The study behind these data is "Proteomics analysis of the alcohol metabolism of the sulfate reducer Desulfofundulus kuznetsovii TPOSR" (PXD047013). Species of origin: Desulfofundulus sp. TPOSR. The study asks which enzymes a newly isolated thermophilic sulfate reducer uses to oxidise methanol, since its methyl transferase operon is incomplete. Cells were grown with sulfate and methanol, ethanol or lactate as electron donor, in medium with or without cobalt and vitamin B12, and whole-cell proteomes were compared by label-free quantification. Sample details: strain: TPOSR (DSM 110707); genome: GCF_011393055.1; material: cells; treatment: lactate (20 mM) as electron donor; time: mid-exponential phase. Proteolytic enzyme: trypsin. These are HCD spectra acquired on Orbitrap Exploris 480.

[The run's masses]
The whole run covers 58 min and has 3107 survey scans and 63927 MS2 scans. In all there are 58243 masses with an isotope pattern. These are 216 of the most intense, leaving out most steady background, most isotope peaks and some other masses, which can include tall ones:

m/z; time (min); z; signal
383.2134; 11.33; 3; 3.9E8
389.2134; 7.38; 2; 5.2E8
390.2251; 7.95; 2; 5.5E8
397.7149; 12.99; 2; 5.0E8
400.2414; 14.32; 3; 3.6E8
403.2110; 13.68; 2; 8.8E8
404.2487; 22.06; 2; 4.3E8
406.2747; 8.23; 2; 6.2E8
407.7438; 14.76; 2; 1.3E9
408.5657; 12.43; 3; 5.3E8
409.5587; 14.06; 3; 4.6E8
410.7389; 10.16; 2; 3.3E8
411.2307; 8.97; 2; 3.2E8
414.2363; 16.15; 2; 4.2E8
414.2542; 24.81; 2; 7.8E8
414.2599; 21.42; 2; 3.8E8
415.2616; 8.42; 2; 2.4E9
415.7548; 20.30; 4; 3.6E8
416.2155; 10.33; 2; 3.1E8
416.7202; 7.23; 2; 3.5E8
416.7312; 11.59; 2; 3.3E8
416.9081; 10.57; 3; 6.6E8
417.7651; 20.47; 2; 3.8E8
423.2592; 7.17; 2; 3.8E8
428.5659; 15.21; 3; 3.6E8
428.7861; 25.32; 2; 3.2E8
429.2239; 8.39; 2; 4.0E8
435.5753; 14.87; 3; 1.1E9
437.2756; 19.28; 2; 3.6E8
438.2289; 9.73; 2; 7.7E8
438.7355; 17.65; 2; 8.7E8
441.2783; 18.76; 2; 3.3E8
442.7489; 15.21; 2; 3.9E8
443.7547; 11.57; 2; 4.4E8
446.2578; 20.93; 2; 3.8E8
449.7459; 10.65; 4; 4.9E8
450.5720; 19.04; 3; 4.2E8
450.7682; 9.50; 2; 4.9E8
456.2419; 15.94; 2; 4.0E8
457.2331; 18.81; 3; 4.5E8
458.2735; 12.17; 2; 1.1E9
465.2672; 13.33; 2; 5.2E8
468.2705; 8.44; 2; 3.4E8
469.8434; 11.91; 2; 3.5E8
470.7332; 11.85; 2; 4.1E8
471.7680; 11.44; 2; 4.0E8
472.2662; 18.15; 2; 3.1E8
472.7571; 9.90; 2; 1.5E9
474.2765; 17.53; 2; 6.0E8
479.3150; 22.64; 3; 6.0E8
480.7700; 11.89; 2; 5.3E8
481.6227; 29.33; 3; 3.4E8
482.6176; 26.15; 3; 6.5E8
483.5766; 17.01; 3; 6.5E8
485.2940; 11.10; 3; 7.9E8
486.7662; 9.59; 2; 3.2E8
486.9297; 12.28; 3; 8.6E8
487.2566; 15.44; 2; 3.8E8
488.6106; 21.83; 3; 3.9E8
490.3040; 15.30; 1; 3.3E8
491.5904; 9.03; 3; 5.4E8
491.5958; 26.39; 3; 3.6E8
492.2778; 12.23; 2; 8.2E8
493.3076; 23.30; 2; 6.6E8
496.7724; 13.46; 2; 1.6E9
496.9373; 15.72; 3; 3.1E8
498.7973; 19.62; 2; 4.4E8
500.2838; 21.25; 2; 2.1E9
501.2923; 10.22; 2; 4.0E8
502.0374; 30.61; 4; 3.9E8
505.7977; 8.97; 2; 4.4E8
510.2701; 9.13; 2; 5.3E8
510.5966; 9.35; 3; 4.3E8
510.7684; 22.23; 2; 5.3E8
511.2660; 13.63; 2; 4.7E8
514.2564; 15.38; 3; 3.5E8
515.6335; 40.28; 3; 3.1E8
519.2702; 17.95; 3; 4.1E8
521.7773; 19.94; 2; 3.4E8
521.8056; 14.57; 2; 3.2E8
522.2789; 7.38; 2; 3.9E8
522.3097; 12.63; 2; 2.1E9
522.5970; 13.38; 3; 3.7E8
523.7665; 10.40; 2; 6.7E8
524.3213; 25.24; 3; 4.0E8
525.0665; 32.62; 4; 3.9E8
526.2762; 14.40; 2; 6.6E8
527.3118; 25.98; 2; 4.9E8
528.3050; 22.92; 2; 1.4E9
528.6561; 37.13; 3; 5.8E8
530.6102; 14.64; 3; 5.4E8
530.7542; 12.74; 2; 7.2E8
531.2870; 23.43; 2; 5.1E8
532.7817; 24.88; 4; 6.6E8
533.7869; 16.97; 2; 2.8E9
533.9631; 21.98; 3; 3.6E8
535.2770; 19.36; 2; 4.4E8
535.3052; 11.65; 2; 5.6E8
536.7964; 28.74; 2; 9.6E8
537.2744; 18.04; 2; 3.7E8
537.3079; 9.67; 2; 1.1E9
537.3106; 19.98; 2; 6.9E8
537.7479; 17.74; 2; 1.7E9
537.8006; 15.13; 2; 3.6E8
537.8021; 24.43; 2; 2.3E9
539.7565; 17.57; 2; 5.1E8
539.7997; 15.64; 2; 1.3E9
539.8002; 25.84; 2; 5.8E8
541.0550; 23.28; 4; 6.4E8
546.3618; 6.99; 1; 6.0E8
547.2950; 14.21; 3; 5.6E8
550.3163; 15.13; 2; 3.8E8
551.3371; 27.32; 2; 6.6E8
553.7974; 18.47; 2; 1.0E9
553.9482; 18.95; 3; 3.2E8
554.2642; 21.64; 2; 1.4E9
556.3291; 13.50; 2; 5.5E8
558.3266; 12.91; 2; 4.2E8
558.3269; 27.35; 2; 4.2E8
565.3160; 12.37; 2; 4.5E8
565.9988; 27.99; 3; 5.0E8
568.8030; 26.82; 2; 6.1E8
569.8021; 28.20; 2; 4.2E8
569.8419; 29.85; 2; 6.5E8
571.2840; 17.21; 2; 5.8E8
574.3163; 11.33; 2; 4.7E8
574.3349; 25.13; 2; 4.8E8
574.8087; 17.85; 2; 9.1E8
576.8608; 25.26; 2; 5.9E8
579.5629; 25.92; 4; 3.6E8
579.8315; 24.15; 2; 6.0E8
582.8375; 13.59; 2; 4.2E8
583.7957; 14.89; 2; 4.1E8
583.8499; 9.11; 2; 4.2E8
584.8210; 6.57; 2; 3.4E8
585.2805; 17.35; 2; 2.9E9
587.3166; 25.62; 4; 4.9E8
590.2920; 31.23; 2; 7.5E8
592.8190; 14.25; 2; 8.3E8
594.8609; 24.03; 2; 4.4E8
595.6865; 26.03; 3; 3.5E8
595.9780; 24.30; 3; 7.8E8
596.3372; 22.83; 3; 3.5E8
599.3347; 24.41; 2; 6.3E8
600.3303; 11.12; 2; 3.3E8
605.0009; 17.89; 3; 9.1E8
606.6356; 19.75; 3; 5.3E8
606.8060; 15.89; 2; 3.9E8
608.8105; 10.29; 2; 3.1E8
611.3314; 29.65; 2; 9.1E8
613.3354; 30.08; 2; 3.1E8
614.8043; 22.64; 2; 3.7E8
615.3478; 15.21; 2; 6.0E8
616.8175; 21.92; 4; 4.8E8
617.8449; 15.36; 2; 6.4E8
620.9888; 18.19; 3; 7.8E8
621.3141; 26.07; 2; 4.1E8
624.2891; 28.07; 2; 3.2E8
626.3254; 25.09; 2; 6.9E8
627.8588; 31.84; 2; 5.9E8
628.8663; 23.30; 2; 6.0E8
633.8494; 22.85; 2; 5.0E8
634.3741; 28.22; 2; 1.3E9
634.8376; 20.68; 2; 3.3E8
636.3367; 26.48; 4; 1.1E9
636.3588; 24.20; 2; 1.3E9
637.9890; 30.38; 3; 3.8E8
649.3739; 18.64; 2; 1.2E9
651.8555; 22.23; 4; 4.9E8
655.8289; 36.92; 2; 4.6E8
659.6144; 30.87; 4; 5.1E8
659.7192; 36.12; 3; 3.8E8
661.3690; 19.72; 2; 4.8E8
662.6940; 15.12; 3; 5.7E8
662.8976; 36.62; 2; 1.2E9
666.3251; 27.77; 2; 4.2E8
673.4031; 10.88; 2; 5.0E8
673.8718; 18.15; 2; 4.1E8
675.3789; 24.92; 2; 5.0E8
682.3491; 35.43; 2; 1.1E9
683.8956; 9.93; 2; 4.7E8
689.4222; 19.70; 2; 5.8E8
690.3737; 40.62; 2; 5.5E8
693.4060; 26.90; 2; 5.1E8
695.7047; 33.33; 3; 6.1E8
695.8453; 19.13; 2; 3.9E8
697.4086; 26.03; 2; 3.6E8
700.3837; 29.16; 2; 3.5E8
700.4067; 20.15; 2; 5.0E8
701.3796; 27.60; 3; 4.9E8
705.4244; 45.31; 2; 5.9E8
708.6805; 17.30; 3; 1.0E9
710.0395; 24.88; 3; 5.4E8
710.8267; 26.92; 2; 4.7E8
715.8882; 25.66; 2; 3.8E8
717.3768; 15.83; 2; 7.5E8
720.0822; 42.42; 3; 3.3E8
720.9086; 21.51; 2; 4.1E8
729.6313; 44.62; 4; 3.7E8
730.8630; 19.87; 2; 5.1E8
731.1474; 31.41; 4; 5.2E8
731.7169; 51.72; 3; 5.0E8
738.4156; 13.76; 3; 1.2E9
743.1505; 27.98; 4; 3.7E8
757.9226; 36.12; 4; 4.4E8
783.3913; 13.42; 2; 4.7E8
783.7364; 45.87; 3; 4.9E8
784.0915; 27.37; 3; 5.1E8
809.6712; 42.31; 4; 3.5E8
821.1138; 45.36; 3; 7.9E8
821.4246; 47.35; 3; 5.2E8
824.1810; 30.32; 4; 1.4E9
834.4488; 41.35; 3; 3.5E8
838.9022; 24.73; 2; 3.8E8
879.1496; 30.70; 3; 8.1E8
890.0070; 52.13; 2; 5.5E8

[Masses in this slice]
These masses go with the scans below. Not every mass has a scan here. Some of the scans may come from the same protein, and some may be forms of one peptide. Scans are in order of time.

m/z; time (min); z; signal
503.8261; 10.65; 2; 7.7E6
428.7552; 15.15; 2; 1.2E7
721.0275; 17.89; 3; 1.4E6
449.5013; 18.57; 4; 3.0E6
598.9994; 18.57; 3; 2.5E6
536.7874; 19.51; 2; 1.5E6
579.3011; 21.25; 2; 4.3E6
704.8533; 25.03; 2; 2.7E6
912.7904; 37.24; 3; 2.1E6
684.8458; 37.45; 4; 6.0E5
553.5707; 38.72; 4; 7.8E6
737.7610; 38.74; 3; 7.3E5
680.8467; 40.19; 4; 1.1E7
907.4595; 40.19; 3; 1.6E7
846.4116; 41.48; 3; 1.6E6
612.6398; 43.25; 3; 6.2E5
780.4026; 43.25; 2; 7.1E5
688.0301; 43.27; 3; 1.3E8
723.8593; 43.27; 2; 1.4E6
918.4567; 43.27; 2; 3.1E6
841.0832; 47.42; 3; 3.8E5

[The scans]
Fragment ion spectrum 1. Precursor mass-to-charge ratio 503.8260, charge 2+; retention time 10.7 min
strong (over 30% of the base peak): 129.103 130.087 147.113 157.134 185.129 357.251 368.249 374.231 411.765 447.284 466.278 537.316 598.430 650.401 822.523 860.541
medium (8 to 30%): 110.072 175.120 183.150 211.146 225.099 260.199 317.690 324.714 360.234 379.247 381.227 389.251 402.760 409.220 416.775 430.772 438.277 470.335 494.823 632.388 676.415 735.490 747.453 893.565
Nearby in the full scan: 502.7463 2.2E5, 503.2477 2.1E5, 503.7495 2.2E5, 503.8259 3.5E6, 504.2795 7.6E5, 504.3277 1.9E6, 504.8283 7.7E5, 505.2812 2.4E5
Fragment ions: y(1) +K = 147.113; y(2) +I = 260.199; y(3) +P = 357.251; y(4) +L = 470.335; y(5) +K = 598.430; y(6) +H = 735.490; y(6)²⁺ = 368.249; y(7) +S = 822.523; y(7)²⁺ = 411.765; y(8) +A = 893.565; y(8)²⁺ = 447.284; b(2) +LA = 185.129; b(4) +SH = 409.220; b(5) +K = 537.316; b(6) +L = 650.401; b(7) +P = 747.453; b(7)²⁺ = 374.231; b(8) +I = 860.541; b(8)²⁺ = 430.772; y(1)-H2O = 129.103; y(1)-NH3 = 130.087; y(7)-H2O²⁺ = 402.760; y(8)-H2O²⁺ = 438.277; b(6)-H2O = 632.388; a(2) = 157.134; a(4) = 381.227; precursor-H2O²⁺ = 494.823; int LP-CO = 183.150; int LP = 211.146; int SH = 225.099; int HKL = 379.247; int SHKL = 466.278; immonium H = 110.072
First choice: LASHKLPIK
Est. probability: 0.99
Also possible: -
Source protein: Large ribosomal subunit protein uL16 (rplP, A0A1M6G8I8, Desulfofundulus thermosubterraneus)

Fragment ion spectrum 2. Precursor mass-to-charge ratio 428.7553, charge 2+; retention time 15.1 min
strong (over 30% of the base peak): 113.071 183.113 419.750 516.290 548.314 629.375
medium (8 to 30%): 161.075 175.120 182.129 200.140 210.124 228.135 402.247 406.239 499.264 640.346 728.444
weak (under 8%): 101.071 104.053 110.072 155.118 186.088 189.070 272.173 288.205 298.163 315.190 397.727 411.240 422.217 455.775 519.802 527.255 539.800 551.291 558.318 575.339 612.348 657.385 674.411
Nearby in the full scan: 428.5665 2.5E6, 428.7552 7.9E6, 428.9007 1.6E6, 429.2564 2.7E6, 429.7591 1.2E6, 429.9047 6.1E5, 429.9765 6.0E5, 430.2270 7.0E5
Fragment ions: y(1) +R = 175.120; y(2) +L = 288.205; y(3) +N = 402.247; y(4) +N = 516.290; y(5) +L = 629.375; y(5)²⁺ = 315.190; y(6) +V = 728.444; b(2) +QV = 228.135; y(4)-NH3 = 499.264; y(5)-NH3 = 612.348; b(2)-H2O = 210.124; b(5)-H2O = 551.291; a(1) = 101.071; a(2) = 200.140; precursor-H2O²⁺ = 419.750
First choice: QVLNNLR
Est. probability: 0.99
Also possible: -
Source protein: methylmalonyl-CoA mutase (SAMN02745219_00420, A0A1M6BJS7, Desulfofundulus thermosubterraneus)

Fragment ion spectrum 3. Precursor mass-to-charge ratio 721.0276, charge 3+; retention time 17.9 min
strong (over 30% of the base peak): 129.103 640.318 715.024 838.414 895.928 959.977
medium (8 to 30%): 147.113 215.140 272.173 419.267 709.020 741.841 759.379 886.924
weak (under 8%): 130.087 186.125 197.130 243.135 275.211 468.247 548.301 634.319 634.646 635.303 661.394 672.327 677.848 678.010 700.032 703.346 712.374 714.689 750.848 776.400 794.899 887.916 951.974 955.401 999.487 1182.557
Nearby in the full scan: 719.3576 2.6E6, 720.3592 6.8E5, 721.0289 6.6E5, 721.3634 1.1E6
Fragment ions: y(1) +K = 147.113; y(2) +K = 275.211; y(4) +SG = 419.267; y(6) +IE = 661.394; y(11)²⁺ = 677.848; y(12)²⁺ +Y = 759.379; y(13)²⁺ +A = 794.899; y(14)²⁺ +S = 838.414; y(15)²⁺ +D = 895.928; y(16)²⁺ +K = 959.977; y(16)³⁺ = 640.318; b(2) +EI = 243.135; b(12)²⁺ = 750.848; y(1)-H2O = 129.103; y(1)-NH3 = 130.087; y(15)-H2O²⁺ = 886.924; b(4)-H2O = 468.247; b(12)-H2O²⁺ = 741.841; a(2) = 215.140; precursor-H2O³⁺ = 715.024; int GK = 186.125
First choice: EIKDSAYRYQMDIESGKK
Est. probability: 0.99
Also possible: -
Source protein: methylmalonyl-CoA mutase (SAMN02745219_00420, A0A1M6BJS7, Desulfofundulus thermosubterraneus)

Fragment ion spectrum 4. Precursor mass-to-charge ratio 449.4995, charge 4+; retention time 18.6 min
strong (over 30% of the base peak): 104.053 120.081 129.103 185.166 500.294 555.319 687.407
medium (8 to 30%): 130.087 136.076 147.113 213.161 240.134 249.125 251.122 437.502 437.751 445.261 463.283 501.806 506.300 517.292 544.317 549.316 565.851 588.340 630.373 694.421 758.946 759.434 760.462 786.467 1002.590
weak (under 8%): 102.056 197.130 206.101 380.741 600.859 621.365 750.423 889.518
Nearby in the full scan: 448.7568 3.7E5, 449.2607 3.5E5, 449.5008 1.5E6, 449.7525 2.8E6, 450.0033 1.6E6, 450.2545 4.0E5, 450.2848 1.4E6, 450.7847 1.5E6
Fragment ions: y(1) +K = 147.113; y(7) = 760.462; y(7)²⁺ = 380.741; y(8) +E = 889.518; y(8)²⁺ = 445.261; y(9) +L = 1002.590; y(9)²⁺ = 501.806; y(10)²⁺ +K = 565.851; y(11)²⁺ +E = 630.373; y(12)²⁺ +K = 694.421; y(12)³⁺ = 463.283; y(13)²⁺ +E = 758.946; y(13)³⁺ = 506.300; y(14)³⁺ +F = 555.319; y(1)-H2O = 129.103; y(1)-NH3 = 130.087; y(11)-H2O²⁺ = 621.365; y(13)-NH3²⁺ = 750.423; a(2) = 251.122; immonium E = 102.056; immonium M = 104.053; immonium F = 120.081
First choice: MFEKEKLESIRVSAK
Est. probability: 0.90
Also possible: -
Source protein: methylmalonyl-CoA mutase (SAMN02745219_00420, A0A1M6BJS7, Desulfofundulus thermosubterraneus)

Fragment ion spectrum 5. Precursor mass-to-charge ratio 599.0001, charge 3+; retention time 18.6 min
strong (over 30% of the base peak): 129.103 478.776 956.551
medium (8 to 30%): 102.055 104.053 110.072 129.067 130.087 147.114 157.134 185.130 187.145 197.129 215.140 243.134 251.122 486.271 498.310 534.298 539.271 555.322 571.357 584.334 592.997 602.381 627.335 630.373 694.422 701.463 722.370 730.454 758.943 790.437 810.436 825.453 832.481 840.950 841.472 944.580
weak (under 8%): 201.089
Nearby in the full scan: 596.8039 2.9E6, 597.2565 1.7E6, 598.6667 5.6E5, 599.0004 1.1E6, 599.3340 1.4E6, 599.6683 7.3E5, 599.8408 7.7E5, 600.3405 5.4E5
The same neutral mass as scan 4, at another charge and at about the same time. Shared peaks include that scan's y(1), y(11)²⁺, y(12)²⁺, y(13)²⁺ and y(14)³⁺.
Fragment ions: y(1) +K = 147.114; y(11)²⁺ = 630.373; y(12)²⁺ +K = 694.422; y(13)²⁺ +E = 758.943; y(14)²⁺ +F = 832.481; y(14)³⁺ = 555.322; y(1)-H2O = 129.103; y(1)-NH3 = 130.087; a(2) = 251.122; precursor-H2O³⁺ = 592.997; int ESIR = 486.271; immonium E = 102.055; immonium M = 104.053
First choice: MFEKEKLESIRVSAK
Est. probability: 0.90
Also possible: -
Source protein: methylmalonyl-CoA mutase (SAMN02745219_00420, A0A1M6BJS7, Desulfofundulus thermosubterraneus)

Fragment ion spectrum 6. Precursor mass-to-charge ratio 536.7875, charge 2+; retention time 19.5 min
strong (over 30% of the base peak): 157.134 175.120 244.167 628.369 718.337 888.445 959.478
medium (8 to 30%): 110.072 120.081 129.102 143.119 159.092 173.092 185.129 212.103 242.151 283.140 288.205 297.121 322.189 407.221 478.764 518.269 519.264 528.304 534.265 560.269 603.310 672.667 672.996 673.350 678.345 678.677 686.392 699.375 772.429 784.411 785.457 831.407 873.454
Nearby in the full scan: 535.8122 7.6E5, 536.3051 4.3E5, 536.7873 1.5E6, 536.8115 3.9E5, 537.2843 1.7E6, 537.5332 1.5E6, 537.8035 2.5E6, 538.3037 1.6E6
Fragment ions: y(1) +R = 175.120; y(5) = 603.310; y(6) +D = 718.337; y(8) +GI = 888.445; y(9) +A = 959.478; b(2) +LA = 185.129; b(3) +G = 242.151; a(2) = 157.134
First choice: LAGIDEEVAR
Est. probability: 0.99
Also possible: -
Source protein: Large ribosomal subunit protein uL16 (rplP, A0A1M6G8I8, Desulfofundulus thermosubterraneus)

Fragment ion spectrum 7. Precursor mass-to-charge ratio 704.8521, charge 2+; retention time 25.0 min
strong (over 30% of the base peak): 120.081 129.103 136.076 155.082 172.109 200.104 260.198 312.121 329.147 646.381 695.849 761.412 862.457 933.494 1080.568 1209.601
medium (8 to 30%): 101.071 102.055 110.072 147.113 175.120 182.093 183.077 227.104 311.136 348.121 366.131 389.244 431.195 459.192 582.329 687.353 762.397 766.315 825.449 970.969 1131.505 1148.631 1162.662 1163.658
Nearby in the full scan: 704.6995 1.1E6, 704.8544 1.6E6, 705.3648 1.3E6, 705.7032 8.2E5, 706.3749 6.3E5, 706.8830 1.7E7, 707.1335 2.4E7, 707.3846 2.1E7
Fragment ions: y(1) +K = 147.113; y(2) +I = 260.198; y(3) +E = 389.244; y(6) +SGI = 646.381; y(7) +D = 761.412; y(8) +T = 862.457; y(9) +A = 933.494; y(10) +F = 1080.568; y(11) +E = 1209.601; b(2) +QA = 200.104; b(3) +E = 329.147; y(1)-H2O = 129.103; b(2)-H2O = 182.093; b(2)-NH3 = 183.077; b(3)-H2O = 311.136; b(3)-NH3 = 312.121; b(4)-NH3 = 459.192; b(11)-H2O = 1131.505; a(1) = 101.071; a(2) = 172.109; precursor-H2O²⁺ = 695.849; immonium E = 102.055; immonium F = 120.081
First choice: QAEFATDSGIEIK
Est. probability: 0.99
Also possible: -
Source protein: methylmalonyl-CoA mutase (SAMN02745219_00420, A0A1M6BJS7, Desulfofundulus thermosubterraneus)

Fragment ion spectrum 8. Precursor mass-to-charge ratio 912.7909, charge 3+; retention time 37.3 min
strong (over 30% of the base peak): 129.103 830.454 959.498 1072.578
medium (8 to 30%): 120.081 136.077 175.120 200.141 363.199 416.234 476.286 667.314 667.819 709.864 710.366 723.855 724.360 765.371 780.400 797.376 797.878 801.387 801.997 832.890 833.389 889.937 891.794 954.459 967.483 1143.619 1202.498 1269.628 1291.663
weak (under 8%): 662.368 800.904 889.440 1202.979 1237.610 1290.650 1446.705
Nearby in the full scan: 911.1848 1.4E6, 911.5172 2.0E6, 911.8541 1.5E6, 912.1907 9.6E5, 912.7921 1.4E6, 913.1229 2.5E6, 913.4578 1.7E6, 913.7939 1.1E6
Fragment ions: y(1) +R = 175.120; y(3) +TS = 363.199; y(4) +I = 476.286; y(5) +W = 662.368; y(7) +PA = 830.454; y(8) +E = 959.498; y(9) +L = 1072.578; y(10) +A = 1143.619; y(11) +M[Oxidation] = 1290.650; b(2) +AK = 200.141; b(8) = 780.400; b(13)²⁺ = 667.314; b(14) +L = 1446.705; b(14)²⁺ = 723.855; b(15)²⁺ +M[Oxidation] = 797.376; b(16)²⁺ +A = 832.890; b(17)²⁺ +L = 889.440; immonium F = 120.081; immonium Y = 136.077; b(13)²⁺ M+1 = 667.819; b(15)²⁺ M+1 = 797.878; b(16)²⁺ M+1 = 833.389; y(11) M+1 = 1291.663
First choice: AKGGTEVHFGEYGLM[Oxidation]ALEPAWITSR
Est. probability: 0.98
Also possible: -
Source protein: Large ribosomal subunit protein uL16 (rplP, A0A1M6G8I8, Desulfofundulus thermosubterraneus)

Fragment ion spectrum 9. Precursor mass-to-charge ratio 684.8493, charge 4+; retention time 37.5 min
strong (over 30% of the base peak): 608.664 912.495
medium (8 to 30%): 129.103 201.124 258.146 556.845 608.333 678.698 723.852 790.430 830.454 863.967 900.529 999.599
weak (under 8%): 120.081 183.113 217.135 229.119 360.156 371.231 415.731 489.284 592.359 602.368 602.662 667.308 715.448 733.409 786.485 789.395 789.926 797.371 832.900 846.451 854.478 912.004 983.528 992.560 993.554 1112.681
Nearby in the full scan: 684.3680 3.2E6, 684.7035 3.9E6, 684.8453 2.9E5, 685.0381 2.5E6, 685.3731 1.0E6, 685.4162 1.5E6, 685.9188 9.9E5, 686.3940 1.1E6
The same neutral mass as scan 8, at another charge and at about the same time. The peaks in common include scan 8's b(13)²⁺, b(14)²⁺, b(15)²⁺, b(16)²⁺ and y(7).
Fragment ions: y(6) = 733.409; y(7) +P = 830.454; y(7)²⁺ = 415.731; b(13)²⁺ = 667.308; b(14)²⁺ +L = 723.852; b(15)²⁺ +M[Oxidation] = 797.371; b(16)²⁺ +A = 832.900; b(2)-NH3 = 183.113; immonium F = 120.081
First choice: AKGGTEVHFGEYGLM[Oxidation]ALEPAWITSR
Est. probability: 0.90
Also possible: -
Source protein: Large ribosomal subunit protein uL16 (rplP, A0A1M6G8I8, Desulfofundulus thermosubterraneus)

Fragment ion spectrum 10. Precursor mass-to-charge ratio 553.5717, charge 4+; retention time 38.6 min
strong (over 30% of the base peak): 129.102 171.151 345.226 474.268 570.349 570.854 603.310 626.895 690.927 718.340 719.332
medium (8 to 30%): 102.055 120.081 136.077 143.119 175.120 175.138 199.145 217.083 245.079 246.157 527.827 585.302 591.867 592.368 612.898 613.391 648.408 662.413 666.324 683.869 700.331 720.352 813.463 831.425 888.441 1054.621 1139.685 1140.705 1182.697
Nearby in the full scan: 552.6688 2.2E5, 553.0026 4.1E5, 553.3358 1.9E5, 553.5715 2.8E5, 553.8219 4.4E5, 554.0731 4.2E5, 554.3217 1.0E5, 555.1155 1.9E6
Against scan 6, the neutral mass is about 1138.70 Da heavier. The peaks in common include scan 6's y(1), y(5), y(6) and y(8).
Fragment ions: y(1) +R = 175.120; y(2) +A = 246.157; y(3) +V = 345.226; y(4) +E = 474.268; y(5) +E = 603.310; y(6) +D = 718.340; y(7) +I = 831.425; y(8) +G = 888.441; b(2) +VV = 199.145; b(10)²⁺ = 570.349; b(11)²⁺ +L = 626.895; b(12)²⁺ +A = 662.413; b(13)²⁺ +G = 690.927; y(5)-H2O = 585.302; y(6)-H2O = 700.331; y(12)-NH3²⁺ = 666.324; a(2) = 171.151; int DE-CO = 217.083; int DE = 245.079; immonium E = 102.055; immonium F = 120.081; b(10)²⁺ M+1 = 570.854
First choice: VVKPGRILFELAGIDEEVAR
Est. probability: 0.99
Also possible: -
Source protein: Large ribosomal subunit protein uL16 (rplP, A0A1M6G8I8, Desulfofundulus thermosubterraneus)

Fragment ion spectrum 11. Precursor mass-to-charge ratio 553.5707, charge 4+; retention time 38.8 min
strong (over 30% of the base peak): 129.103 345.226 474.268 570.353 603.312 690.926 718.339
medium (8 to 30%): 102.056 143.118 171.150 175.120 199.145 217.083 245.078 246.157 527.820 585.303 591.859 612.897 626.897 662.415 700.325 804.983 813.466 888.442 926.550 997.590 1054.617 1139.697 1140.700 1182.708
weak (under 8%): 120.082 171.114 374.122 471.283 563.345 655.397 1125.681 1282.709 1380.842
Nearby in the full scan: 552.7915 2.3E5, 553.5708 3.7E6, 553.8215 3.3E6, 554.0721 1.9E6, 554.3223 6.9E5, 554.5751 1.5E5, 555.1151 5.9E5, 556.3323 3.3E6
The same precursor as scan 10 and at about the same time. The peaks in common include that scan's b(13)²⁺, y(1), y(2), y(3), y(4), y(5), y(6) and y(8).
Fragment ions: y(1) +R = 175.120; y(2) +A = 246.157; y(3) +V = 345.226; y(4) +E = 474.268; y(5) +E = 603.312; y(6) +D = 718.339; y(8) +GI = 888.442; b(2) +VV = 199.145; b(10) = 1139.697; b(10)²⁺ = 570.353; b(11)²⁺ +L = 626.897; b(12)²⁺ +A = 662.415; b(13) +G = 1380.842; b(13)²⁺ = 690.926; b(15)²⁺ +ID = 804.983; y(5)-H2O = 585.303; y(6)-H2O = 700.325; a(2) = 171.150; int GI-CO = 143.118; int GI = 171.114; int DE-CO = 217.083; int DE = 245.078; int DEE = 374.122; immonium E = 102.056; immonium F = 120.082; b(10) M+1 = 1140.700
First choice: VVKPGRILFELAGIDEEVAR
Est. probability: 0.99
Also possible: -
Source protein: Large ribosomal subunit protein uL16 (rplP, A0A1M6G8I8, Desulfofundulus thermosubterraneus)

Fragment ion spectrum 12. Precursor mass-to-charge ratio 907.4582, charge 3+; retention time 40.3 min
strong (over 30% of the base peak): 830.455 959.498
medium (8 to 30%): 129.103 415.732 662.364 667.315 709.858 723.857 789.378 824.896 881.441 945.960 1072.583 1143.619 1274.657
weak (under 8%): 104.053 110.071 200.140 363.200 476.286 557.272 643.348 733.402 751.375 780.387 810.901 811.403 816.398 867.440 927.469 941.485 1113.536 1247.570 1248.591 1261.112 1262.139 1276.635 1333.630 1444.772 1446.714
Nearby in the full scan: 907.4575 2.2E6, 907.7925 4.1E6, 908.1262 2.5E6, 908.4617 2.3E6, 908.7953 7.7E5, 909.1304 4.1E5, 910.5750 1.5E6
Compared with scan 8, the neutral mass is about 16.00 Da lighter. Recurring here: that scan's b(14)²⁺, y(3), y(4), y(5), y(7), y(8), y(9) and y(10). Shifted by that mass, divided by the ion's charge: scan 8's b(15)²⁺ to 789.378, b(16)²⁺ to 824.896, b(17)²⁺ to 881.441, y(11) to 1274.657.
Fragment ions: y(3) +TSR = 363.200; y(4) +I = 476.286; y(5) +W = 662.364; y(6) +A = 733.402; y(7) +P = 830.455; y(7)²⁺ = 415.732; y(8) +E = 959.498; y(9) +L = 1072.583; y(10) +A = 1143.619; y(11) +M = 1274.657; y(13) +GL = 1444.772; y(23)²⁺ = 1261.112; b(2) +AK = 200.140; b(7) = 643.348; b(9) +HF = 927.469; b(11) +GE = 1113.536; b(11)²⁺ = 557.272; b(13) +YG = 1333.630; b(13)²⁺ = 667.315; b(14) +L = 1446.714; b(14)²⁺ = 723.857; b(15)²⁺ +M = 789.378; b(16)²⁺ +A = 824.896; b(17)²⁺ +L = 881.441; b(18)²⁺ +E = 945.960; y(8)-H2O = 941.485; immonium M = 104.053; immonium H = 110.071
First choice: AKGGTEVHFGEYGLMALEPAWITSR
Est. probability: 0.99
Also possible: -
Source protein: Large ribosomal subunit protein uL16 (rplP, A0A1M6G8I8, Desulfofundulus thermosubterraneus)

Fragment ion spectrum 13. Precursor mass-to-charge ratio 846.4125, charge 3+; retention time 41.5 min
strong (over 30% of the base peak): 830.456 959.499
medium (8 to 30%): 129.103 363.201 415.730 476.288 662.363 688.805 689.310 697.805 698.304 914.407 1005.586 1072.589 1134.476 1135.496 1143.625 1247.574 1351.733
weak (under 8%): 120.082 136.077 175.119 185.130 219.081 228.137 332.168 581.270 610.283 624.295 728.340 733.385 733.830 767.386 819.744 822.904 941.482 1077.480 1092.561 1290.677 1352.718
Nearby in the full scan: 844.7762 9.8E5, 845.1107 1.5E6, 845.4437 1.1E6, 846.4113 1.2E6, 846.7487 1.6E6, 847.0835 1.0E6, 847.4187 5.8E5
Relative to scan 8, the neutral mass is about 199.14 Da lighter. The peaks in common include that scan's y(3), y(4), y(5), y(7), y(8), y(9), y(10) and y(11). Moved by the same mass, divided by the ion's charge: scan 8's b(8) to 581.270 (b(6) here), b(14) to 1247.574 (b(12) here), b(14)²⁺ to 624.295 (b(12)²⁺ here), b(15)²⁺ to 697.805 (b(13)²⁺ here).
Fragment ions: y(1) +R = 175.119; y(3) +TS = 363.201; y(4) +I = 476.288; y(5) +W = 662.363; y(6) +A = 733.385; y(7) +P = 830.456; y(7)²⁺ = 415.730; y(8) +E = 959.499; y(9) +L = 1072.589; y(10) +A = 1143.625; y(11) +M[Oxidation] = 1290.677; b(6) = 581.270; b(7) +F = 728.340; b(9) +GE = 914.407; b(10) +Y = 1077.480; b(11) +G = 1134.476; b(12) +L = 1247.574; b(12)²⁺ = 624.295; b(13)²⁺ +M[Oxidation] = 697.805; y(8)-H2O = 941.482; b(13)-H2O²⁺ = 688.805; int AL = 185.130; int M[Oxidation]A = 219.081; int LM[Oxidation]A = 332.168; immonium F = 120.082; immonium Y = 136.077; b(13)-H2O²⁺ M+1 = 689.310; b(13)²⁺ M+1 = 698.304
First choice: GGTEVHFGEYGLM[Oxidation]ALEPAWITSR
Est. probability: 0.99
Also possible: -
Source protein: Large ribosomal subunit protein uL16 (rplP, A0A1M6G8I8, Desulfofundulus thermosubterraneus)

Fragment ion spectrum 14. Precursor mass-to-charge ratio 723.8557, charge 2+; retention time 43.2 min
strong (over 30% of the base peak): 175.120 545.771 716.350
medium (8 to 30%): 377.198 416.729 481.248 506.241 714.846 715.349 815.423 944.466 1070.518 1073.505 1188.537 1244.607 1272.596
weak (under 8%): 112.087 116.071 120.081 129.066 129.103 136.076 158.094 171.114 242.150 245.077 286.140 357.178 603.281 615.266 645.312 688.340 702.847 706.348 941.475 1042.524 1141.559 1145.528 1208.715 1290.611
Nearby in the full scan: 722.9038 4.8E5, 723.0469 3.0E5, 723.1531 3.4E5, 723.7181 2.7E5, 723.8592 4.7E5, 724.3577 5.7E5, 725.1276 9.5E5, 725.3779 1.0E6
Fragment ions: y(1) +R = 175.120; y(3) +AM = 377.198; y(4) +E = 506.241; y(7)²⁺ +VAR = 416.729; y(8)²⁺ +E = 481.248; y(9)²⁺ +E = 545.771; y(10)²⁺ +D = 603.281; y(12)²⁺ +GI = 688.340; b(2) +AG = 129.066; b(3) +I = 242.150; b(4) +D = 357.178; b(6) +EE = 615.266; b(9) +VAR = 941.475; b(10) +E = 1070.518; b(11) +A = 1141.559; b(12) +M = 1272.596; y(1)-NH3 = 158.094; y(5)-NH3 = 645.312; y(6)-NH3 = 716.350; y(7)-NH3 = 815.423; y(8)-NH3 = 944.466; y(9)-NH3 = 1073.505; y(10)-NH3 = 1188.537; a(10) = 1042.524; a(12) = 1244.607; precursor-H2O²⁺ = 714.846; precursor-NH3²⁺ = 715.349; int GI = 171.114; int DE = 245.077; int GID = 286.140; immonium R-NH3 = 112.087
First choice: AGIDEEVAREAMR
Est. probability: 0.99
Also possible: -
Source protein: Large ribosomal subunit protein uL16 (rplP, A0A1M6G8I8, Desulfofundulus thermosubterraneus)

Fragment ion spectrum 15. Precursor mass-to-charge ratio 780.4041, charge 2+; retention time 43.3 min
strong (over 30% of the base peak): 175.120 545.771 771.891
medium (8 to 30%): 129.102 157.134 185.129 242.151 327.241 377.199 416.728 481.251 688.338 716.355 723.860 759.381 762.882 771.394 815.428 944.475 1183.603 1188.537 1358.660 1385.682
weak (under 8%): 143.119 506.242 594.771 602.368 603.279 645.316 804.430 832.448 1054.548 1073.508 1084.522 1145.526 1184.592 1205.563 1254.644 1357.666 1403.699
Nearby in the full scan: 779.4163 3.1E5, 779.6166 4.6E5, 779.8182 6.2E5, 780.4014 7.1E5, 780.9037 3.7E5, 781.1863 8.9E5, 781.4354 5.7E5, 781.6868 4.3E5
Against scan 14, the neutral mass is about 113.10 Da heavier. The two peak together, so the shorter may have broken off the longer in the ion source. Recurring here: scan 14's y(1), y(3), y(4), y(7)²⁺, y(8)²⁺, y(9)²⁺, y(10)²⁺ and y(12)²⁺. Shifted by that mass: scan 14's b(9) to 1054.548 (b(10) here), b(10) to 1183.603 (b(11) here), b(11) to 1254.644 (b(12) here), b(12) to 1385.682 (b(13) here).
Fragment ions: y(1) +R = 175.120; y(3) +AM = 377.199; y(4) +E = 506.242; y(7) +VAR = 832.448; y(7)²⁺ = 416.728; y(8)²⁺ +E = 481.251; y(9)²⁺ +E = 545.771; y(10) +D = 1205.563; y(10)²⁺ = 603.279; y(12)²⁺ +GI = 688.338; y(13)²⁺ +A = 723.860; b(2) +LA = 185.129; b(3) +G = 242.151; b(10) = 1054.548; b(11) +E = 1183.603; b(12) +A = 1254.644; b(13) +M = 1385.682; y(5)-NH3 = 645.316; y(6)-NH3 = 716.355; y(7)-NH3 = 815.428; y(8)-NH3 = 944.475; y(9)-NH3 = 1073.508; y(10)-NH3 = 1188.537; y(10)-NH3²⁺ = 594.771; y(12)-H2O = 1357.666; a(2) = 157.134; precursor-H2O²⁺ = 771.394; precursor-NH3²⁺ = 771.891
First choice: LAGIDEEVAREAMR
Est. probability: 0.99
Also possible: -
Source protein: Large ribosomal subunit protein uL16 (rplP, A0A1M6G8I8, Desulfofundulus thermosubterraneus)

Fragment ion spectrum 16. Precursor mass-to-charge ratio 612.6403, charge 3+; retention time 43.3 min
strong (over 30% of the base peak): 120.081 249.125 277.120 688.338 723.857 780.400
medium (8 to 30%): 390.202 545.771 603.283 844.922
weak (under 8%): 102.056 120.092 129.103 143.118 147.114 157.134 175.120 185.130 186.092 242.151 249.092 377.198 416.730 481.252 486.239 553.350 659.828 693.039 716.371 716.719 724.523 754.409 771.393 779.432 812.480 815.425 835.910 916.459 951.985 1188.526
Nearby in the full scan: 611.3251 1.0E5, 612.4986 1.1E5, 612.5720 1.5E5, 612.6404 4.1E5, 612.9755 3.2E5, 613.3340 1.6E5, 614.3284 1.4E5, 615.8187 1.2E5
Relative to scan 15, the neutral mass is about 276.11 Da heavier. The two peak together, so the shorter may have broken off the longer in the ion source. Recurring here: that scan's y(1), y(3), y(7)²⁺, y(8)²⁺, y(9)²⁺, y(10)²⁺, y(12)²⁺ and y(13)²⁺.
Fragment ions: y(1) +R = 175.120; y(3) +AM = 377.198; y(7)²⁺ = 416.730; y(8)²⁺ +E = 481.252; y(9)²⁺ +E = 545.771; y(10)²⁺ +D = 603.283; y(11)²⁺ +I = 659.828; y(12)²⁺ +G = 688.338; y(13)²⁺ +A = 723.857; y(14)²⁺ +L = 780.400; y(15)²⁺ +E = 844.922; b(2) +FE = 277.120; b(3) +L = 390.202; y(7)-NH3 = 815.425; y(10)-NH3 = 1188.526; y(14)-H2O²⁺ = 771.393; y(15)-H2O²⁺ = 835.910; a(2) = 249.125; int LA-CO = 157.134; int LA = 185.130; int LAG = 242.151; immonium E = 102.056; immonium F = 120.081
First choice: FELAGIDEEVAREAMR
Est. probability: 0.99
Also possible: -
Source protein: Large ribosomal subunit protein uL16 (rplP, A0A1M6G8I8, Desulfofundulus thermosubterraneus)

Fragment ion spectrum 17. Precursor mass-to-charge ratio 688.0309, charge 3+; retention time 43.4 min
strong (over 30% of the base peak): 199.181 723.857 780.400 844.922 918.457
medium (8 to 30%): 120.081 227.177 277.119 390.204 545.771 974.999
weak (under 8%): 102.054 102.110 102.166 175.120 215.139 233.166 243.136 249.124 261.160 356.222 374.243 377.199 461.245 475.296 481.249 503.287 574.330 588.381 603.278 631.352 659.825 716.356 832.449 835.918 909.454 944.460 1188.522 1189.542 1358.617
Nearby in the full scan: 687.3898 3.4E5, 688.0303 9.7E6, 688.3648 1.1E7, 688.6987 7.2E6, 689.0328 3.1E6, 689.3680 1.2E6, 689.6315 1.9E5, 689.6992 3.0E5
Relative to scan 16, this peptide measures about 226.17 Da heavier. The two peak together, so the shorter may have broken off the longer in the ion source. Shared peaks include scan 16's y(1), y(3), y(8)²⁺, y(9)²⁺, y(11)²⁺, y(13)²⁺, y(14)²⁺ and y(15)²⁺. Shifted by that mass: that scan's b(2) to 503.287 (b(4) here).
Fragment ions: y(1) +R = 175.120; y(3) +AM = 377.199; y(7) = 832.449; y(8)²⁺ +E = 481.249; y(9)²⁺ +E = 545.771; y(11)²⁺ +ID = 659.825; y(13)²⁺ +AG = 723.857; y(14)²⁺ +L = 780.400; y(15)²⁺ +E = 844.922; y(16)²⁺ +F = 918.457; y(17)²⁺ +L = 974.999; b(2) +IL = 227.177; b(3) +F = 374.243; b(4) +E = 503.287; y(6)-NH3 = 716.356; y(8)-NH3 = 944.460; y(15)-H2O²⁺ = 835.918; y(16)-H2O²⁺ = 909.454; a(2) = 199.181; a(4) = 475.296; int EL-CO = 215.139; int LF-CO = 233.166; int EL = 243.136; int FE-CO = 249.124; int LF = 261.160; int FE = 277.119; int LFE = 390.204; int FELA = 461.245; immonium E = 102.054; immonium F = 120.081
First choice: ILFELAGIDEEVAREAMR
Est. probability: 0.99
Also possible: -
Source protein: Large ribosomal subunit protein uL16 (rplP, A0A1M6G8I8, Desulfofundulus thermosubterraneus)

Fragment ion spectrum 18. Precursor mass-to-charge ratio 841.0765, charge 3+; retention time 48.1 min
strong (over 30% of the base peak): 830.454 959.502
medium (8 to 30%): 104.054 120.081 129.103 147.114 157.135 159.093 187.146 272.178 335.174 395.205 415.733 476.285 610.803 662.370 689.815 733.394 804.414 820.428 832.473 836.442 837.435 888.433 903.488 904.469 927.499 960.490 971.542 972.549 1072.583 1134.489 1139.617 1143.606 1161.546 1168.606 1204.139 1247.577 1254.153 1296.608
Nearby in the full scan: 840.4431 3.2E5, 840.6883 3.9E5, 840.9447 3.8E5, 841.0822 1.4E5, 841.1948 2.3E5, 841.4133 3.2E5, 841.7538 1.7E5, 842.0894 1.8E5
Compared with scan 13, this peptide measures about 16.01 Da lighter. Recurring here: scan 13's y(4), y(5), y(6), y(7), y(7)²⁺, y(8), y(9) and y(10). Shifted by that mass, divided by the ion's charge: that scan's b(13)²⁺ to 689.815.
Fragment ions: y(4) = 476.285; y(5) +W = 662.370; y(6) +A = 733.394; y(7) +P = 830.454; y(7)²⁺ = 415.733; y(8) +E = 959.502; y(9) +L = 1072.583; y(10) +A = 1143.606; y(14)²⁺ = 804.414; b(11) = 1134.489; b(12) +L = 1247.577; b(13)²⁺ +M = 689.815; y(16)-H2O²⁺ = 888.433; immonium M = 104.054; immonium F = 120.081; immonium W = 159.093
First choice: GGTEVHFGEYGLMALEPAWITSR
Est. probability: 0.90
Also possible: -
Source protein: Large ribosomal subunit protein uL16 (rplP, A0A1M6G8I8, Desulfofundulus thermosubterraneus)

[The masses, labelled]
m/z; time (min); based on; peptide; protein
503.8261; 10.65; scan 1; LASHKLPIK; rplP
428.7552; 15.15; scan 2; QVLNNLR; methylmalonyl-CoA mutase (A0A1M6BJS7)
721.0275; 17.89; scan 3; EIKDSAYRYQMDIESGKK; methylmalonyl-CoA mutase (A0A1M6BJS7)
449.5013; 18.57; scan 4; MFEKEKLESIRVSAK; methylmalonyl-CoA mutase (A0A1M6BJS7)
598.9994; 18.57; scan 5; MFEKEKLESIRVSAK; methylmalonyl-CoA mutase (A0A1M6BJS7)
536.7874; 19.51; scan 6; LAGIDEEVAR; rplP
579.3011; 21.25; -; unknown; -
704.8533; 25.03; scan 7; QAEFATDSGIEIK; methylmalonyl-CoA mutase (A0A1M6BJS7)
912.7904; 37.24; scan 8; AKGGTEVHFGEYGLM[Oxidation]ALEPAWITSR; rplP
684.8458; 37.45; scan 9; AKGGTEVHFGEYGLM[Oxidation]ALEPAWITSR; rplP
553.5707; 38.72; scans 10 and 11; VVKPGRILFELAGIDEEVAR; rplP
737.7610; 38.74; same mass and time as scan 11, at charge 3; VVKPGRILFELAGIDEEVAR; rplP
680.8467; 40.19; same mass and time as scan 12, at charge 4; AKGGTEVHFGEYGLMALEPAWITSR; rplP
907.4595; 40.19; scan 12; AKGGTEVHFGEYGLMALEPAWITSR; rplP
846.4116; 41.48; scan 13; GGTEVHFGEYGLM[Oxidation]ALEPAWITSR; rplP
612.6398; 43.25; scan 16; FELAGIDEEVAREAMR; rplP
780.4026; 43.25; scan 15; LAGIDEEVAREAMR; rplP
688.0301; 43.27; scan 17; ILFELAGIDEEVAREAMR; rplP
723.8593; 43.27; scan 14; AGIDEEVAREAMR; rplP
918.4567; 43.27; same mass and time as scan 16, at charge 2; FELAGIDEEVAREAMR; rplP
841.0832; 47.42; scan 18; GGTEVHFGEYGLMALEPAWITSR; rplP

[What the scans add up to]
- Scans 1, 6, 8, 9, 10, 11, 12, 13, 14, 15, 16, 17 and 18: 9 peptides of Large ribosomal subunit protein uL16 (rplP, A0A1M6G8I8, Desulfofundulus thermosubterraneus). These scans cover residues 22-46 and 97-129 of its 142 residues.
- Scans 2, 3, 4, 5 and 7: 4 peptides of methylmalonyl-CoA mutase (SAMN02745219_00420, A0A1M6BJS7, Desulfofundulus thermosubterraneus). These scans cover residues 1-15, 32-44, 443-460 and 507-513 of its 556 residues.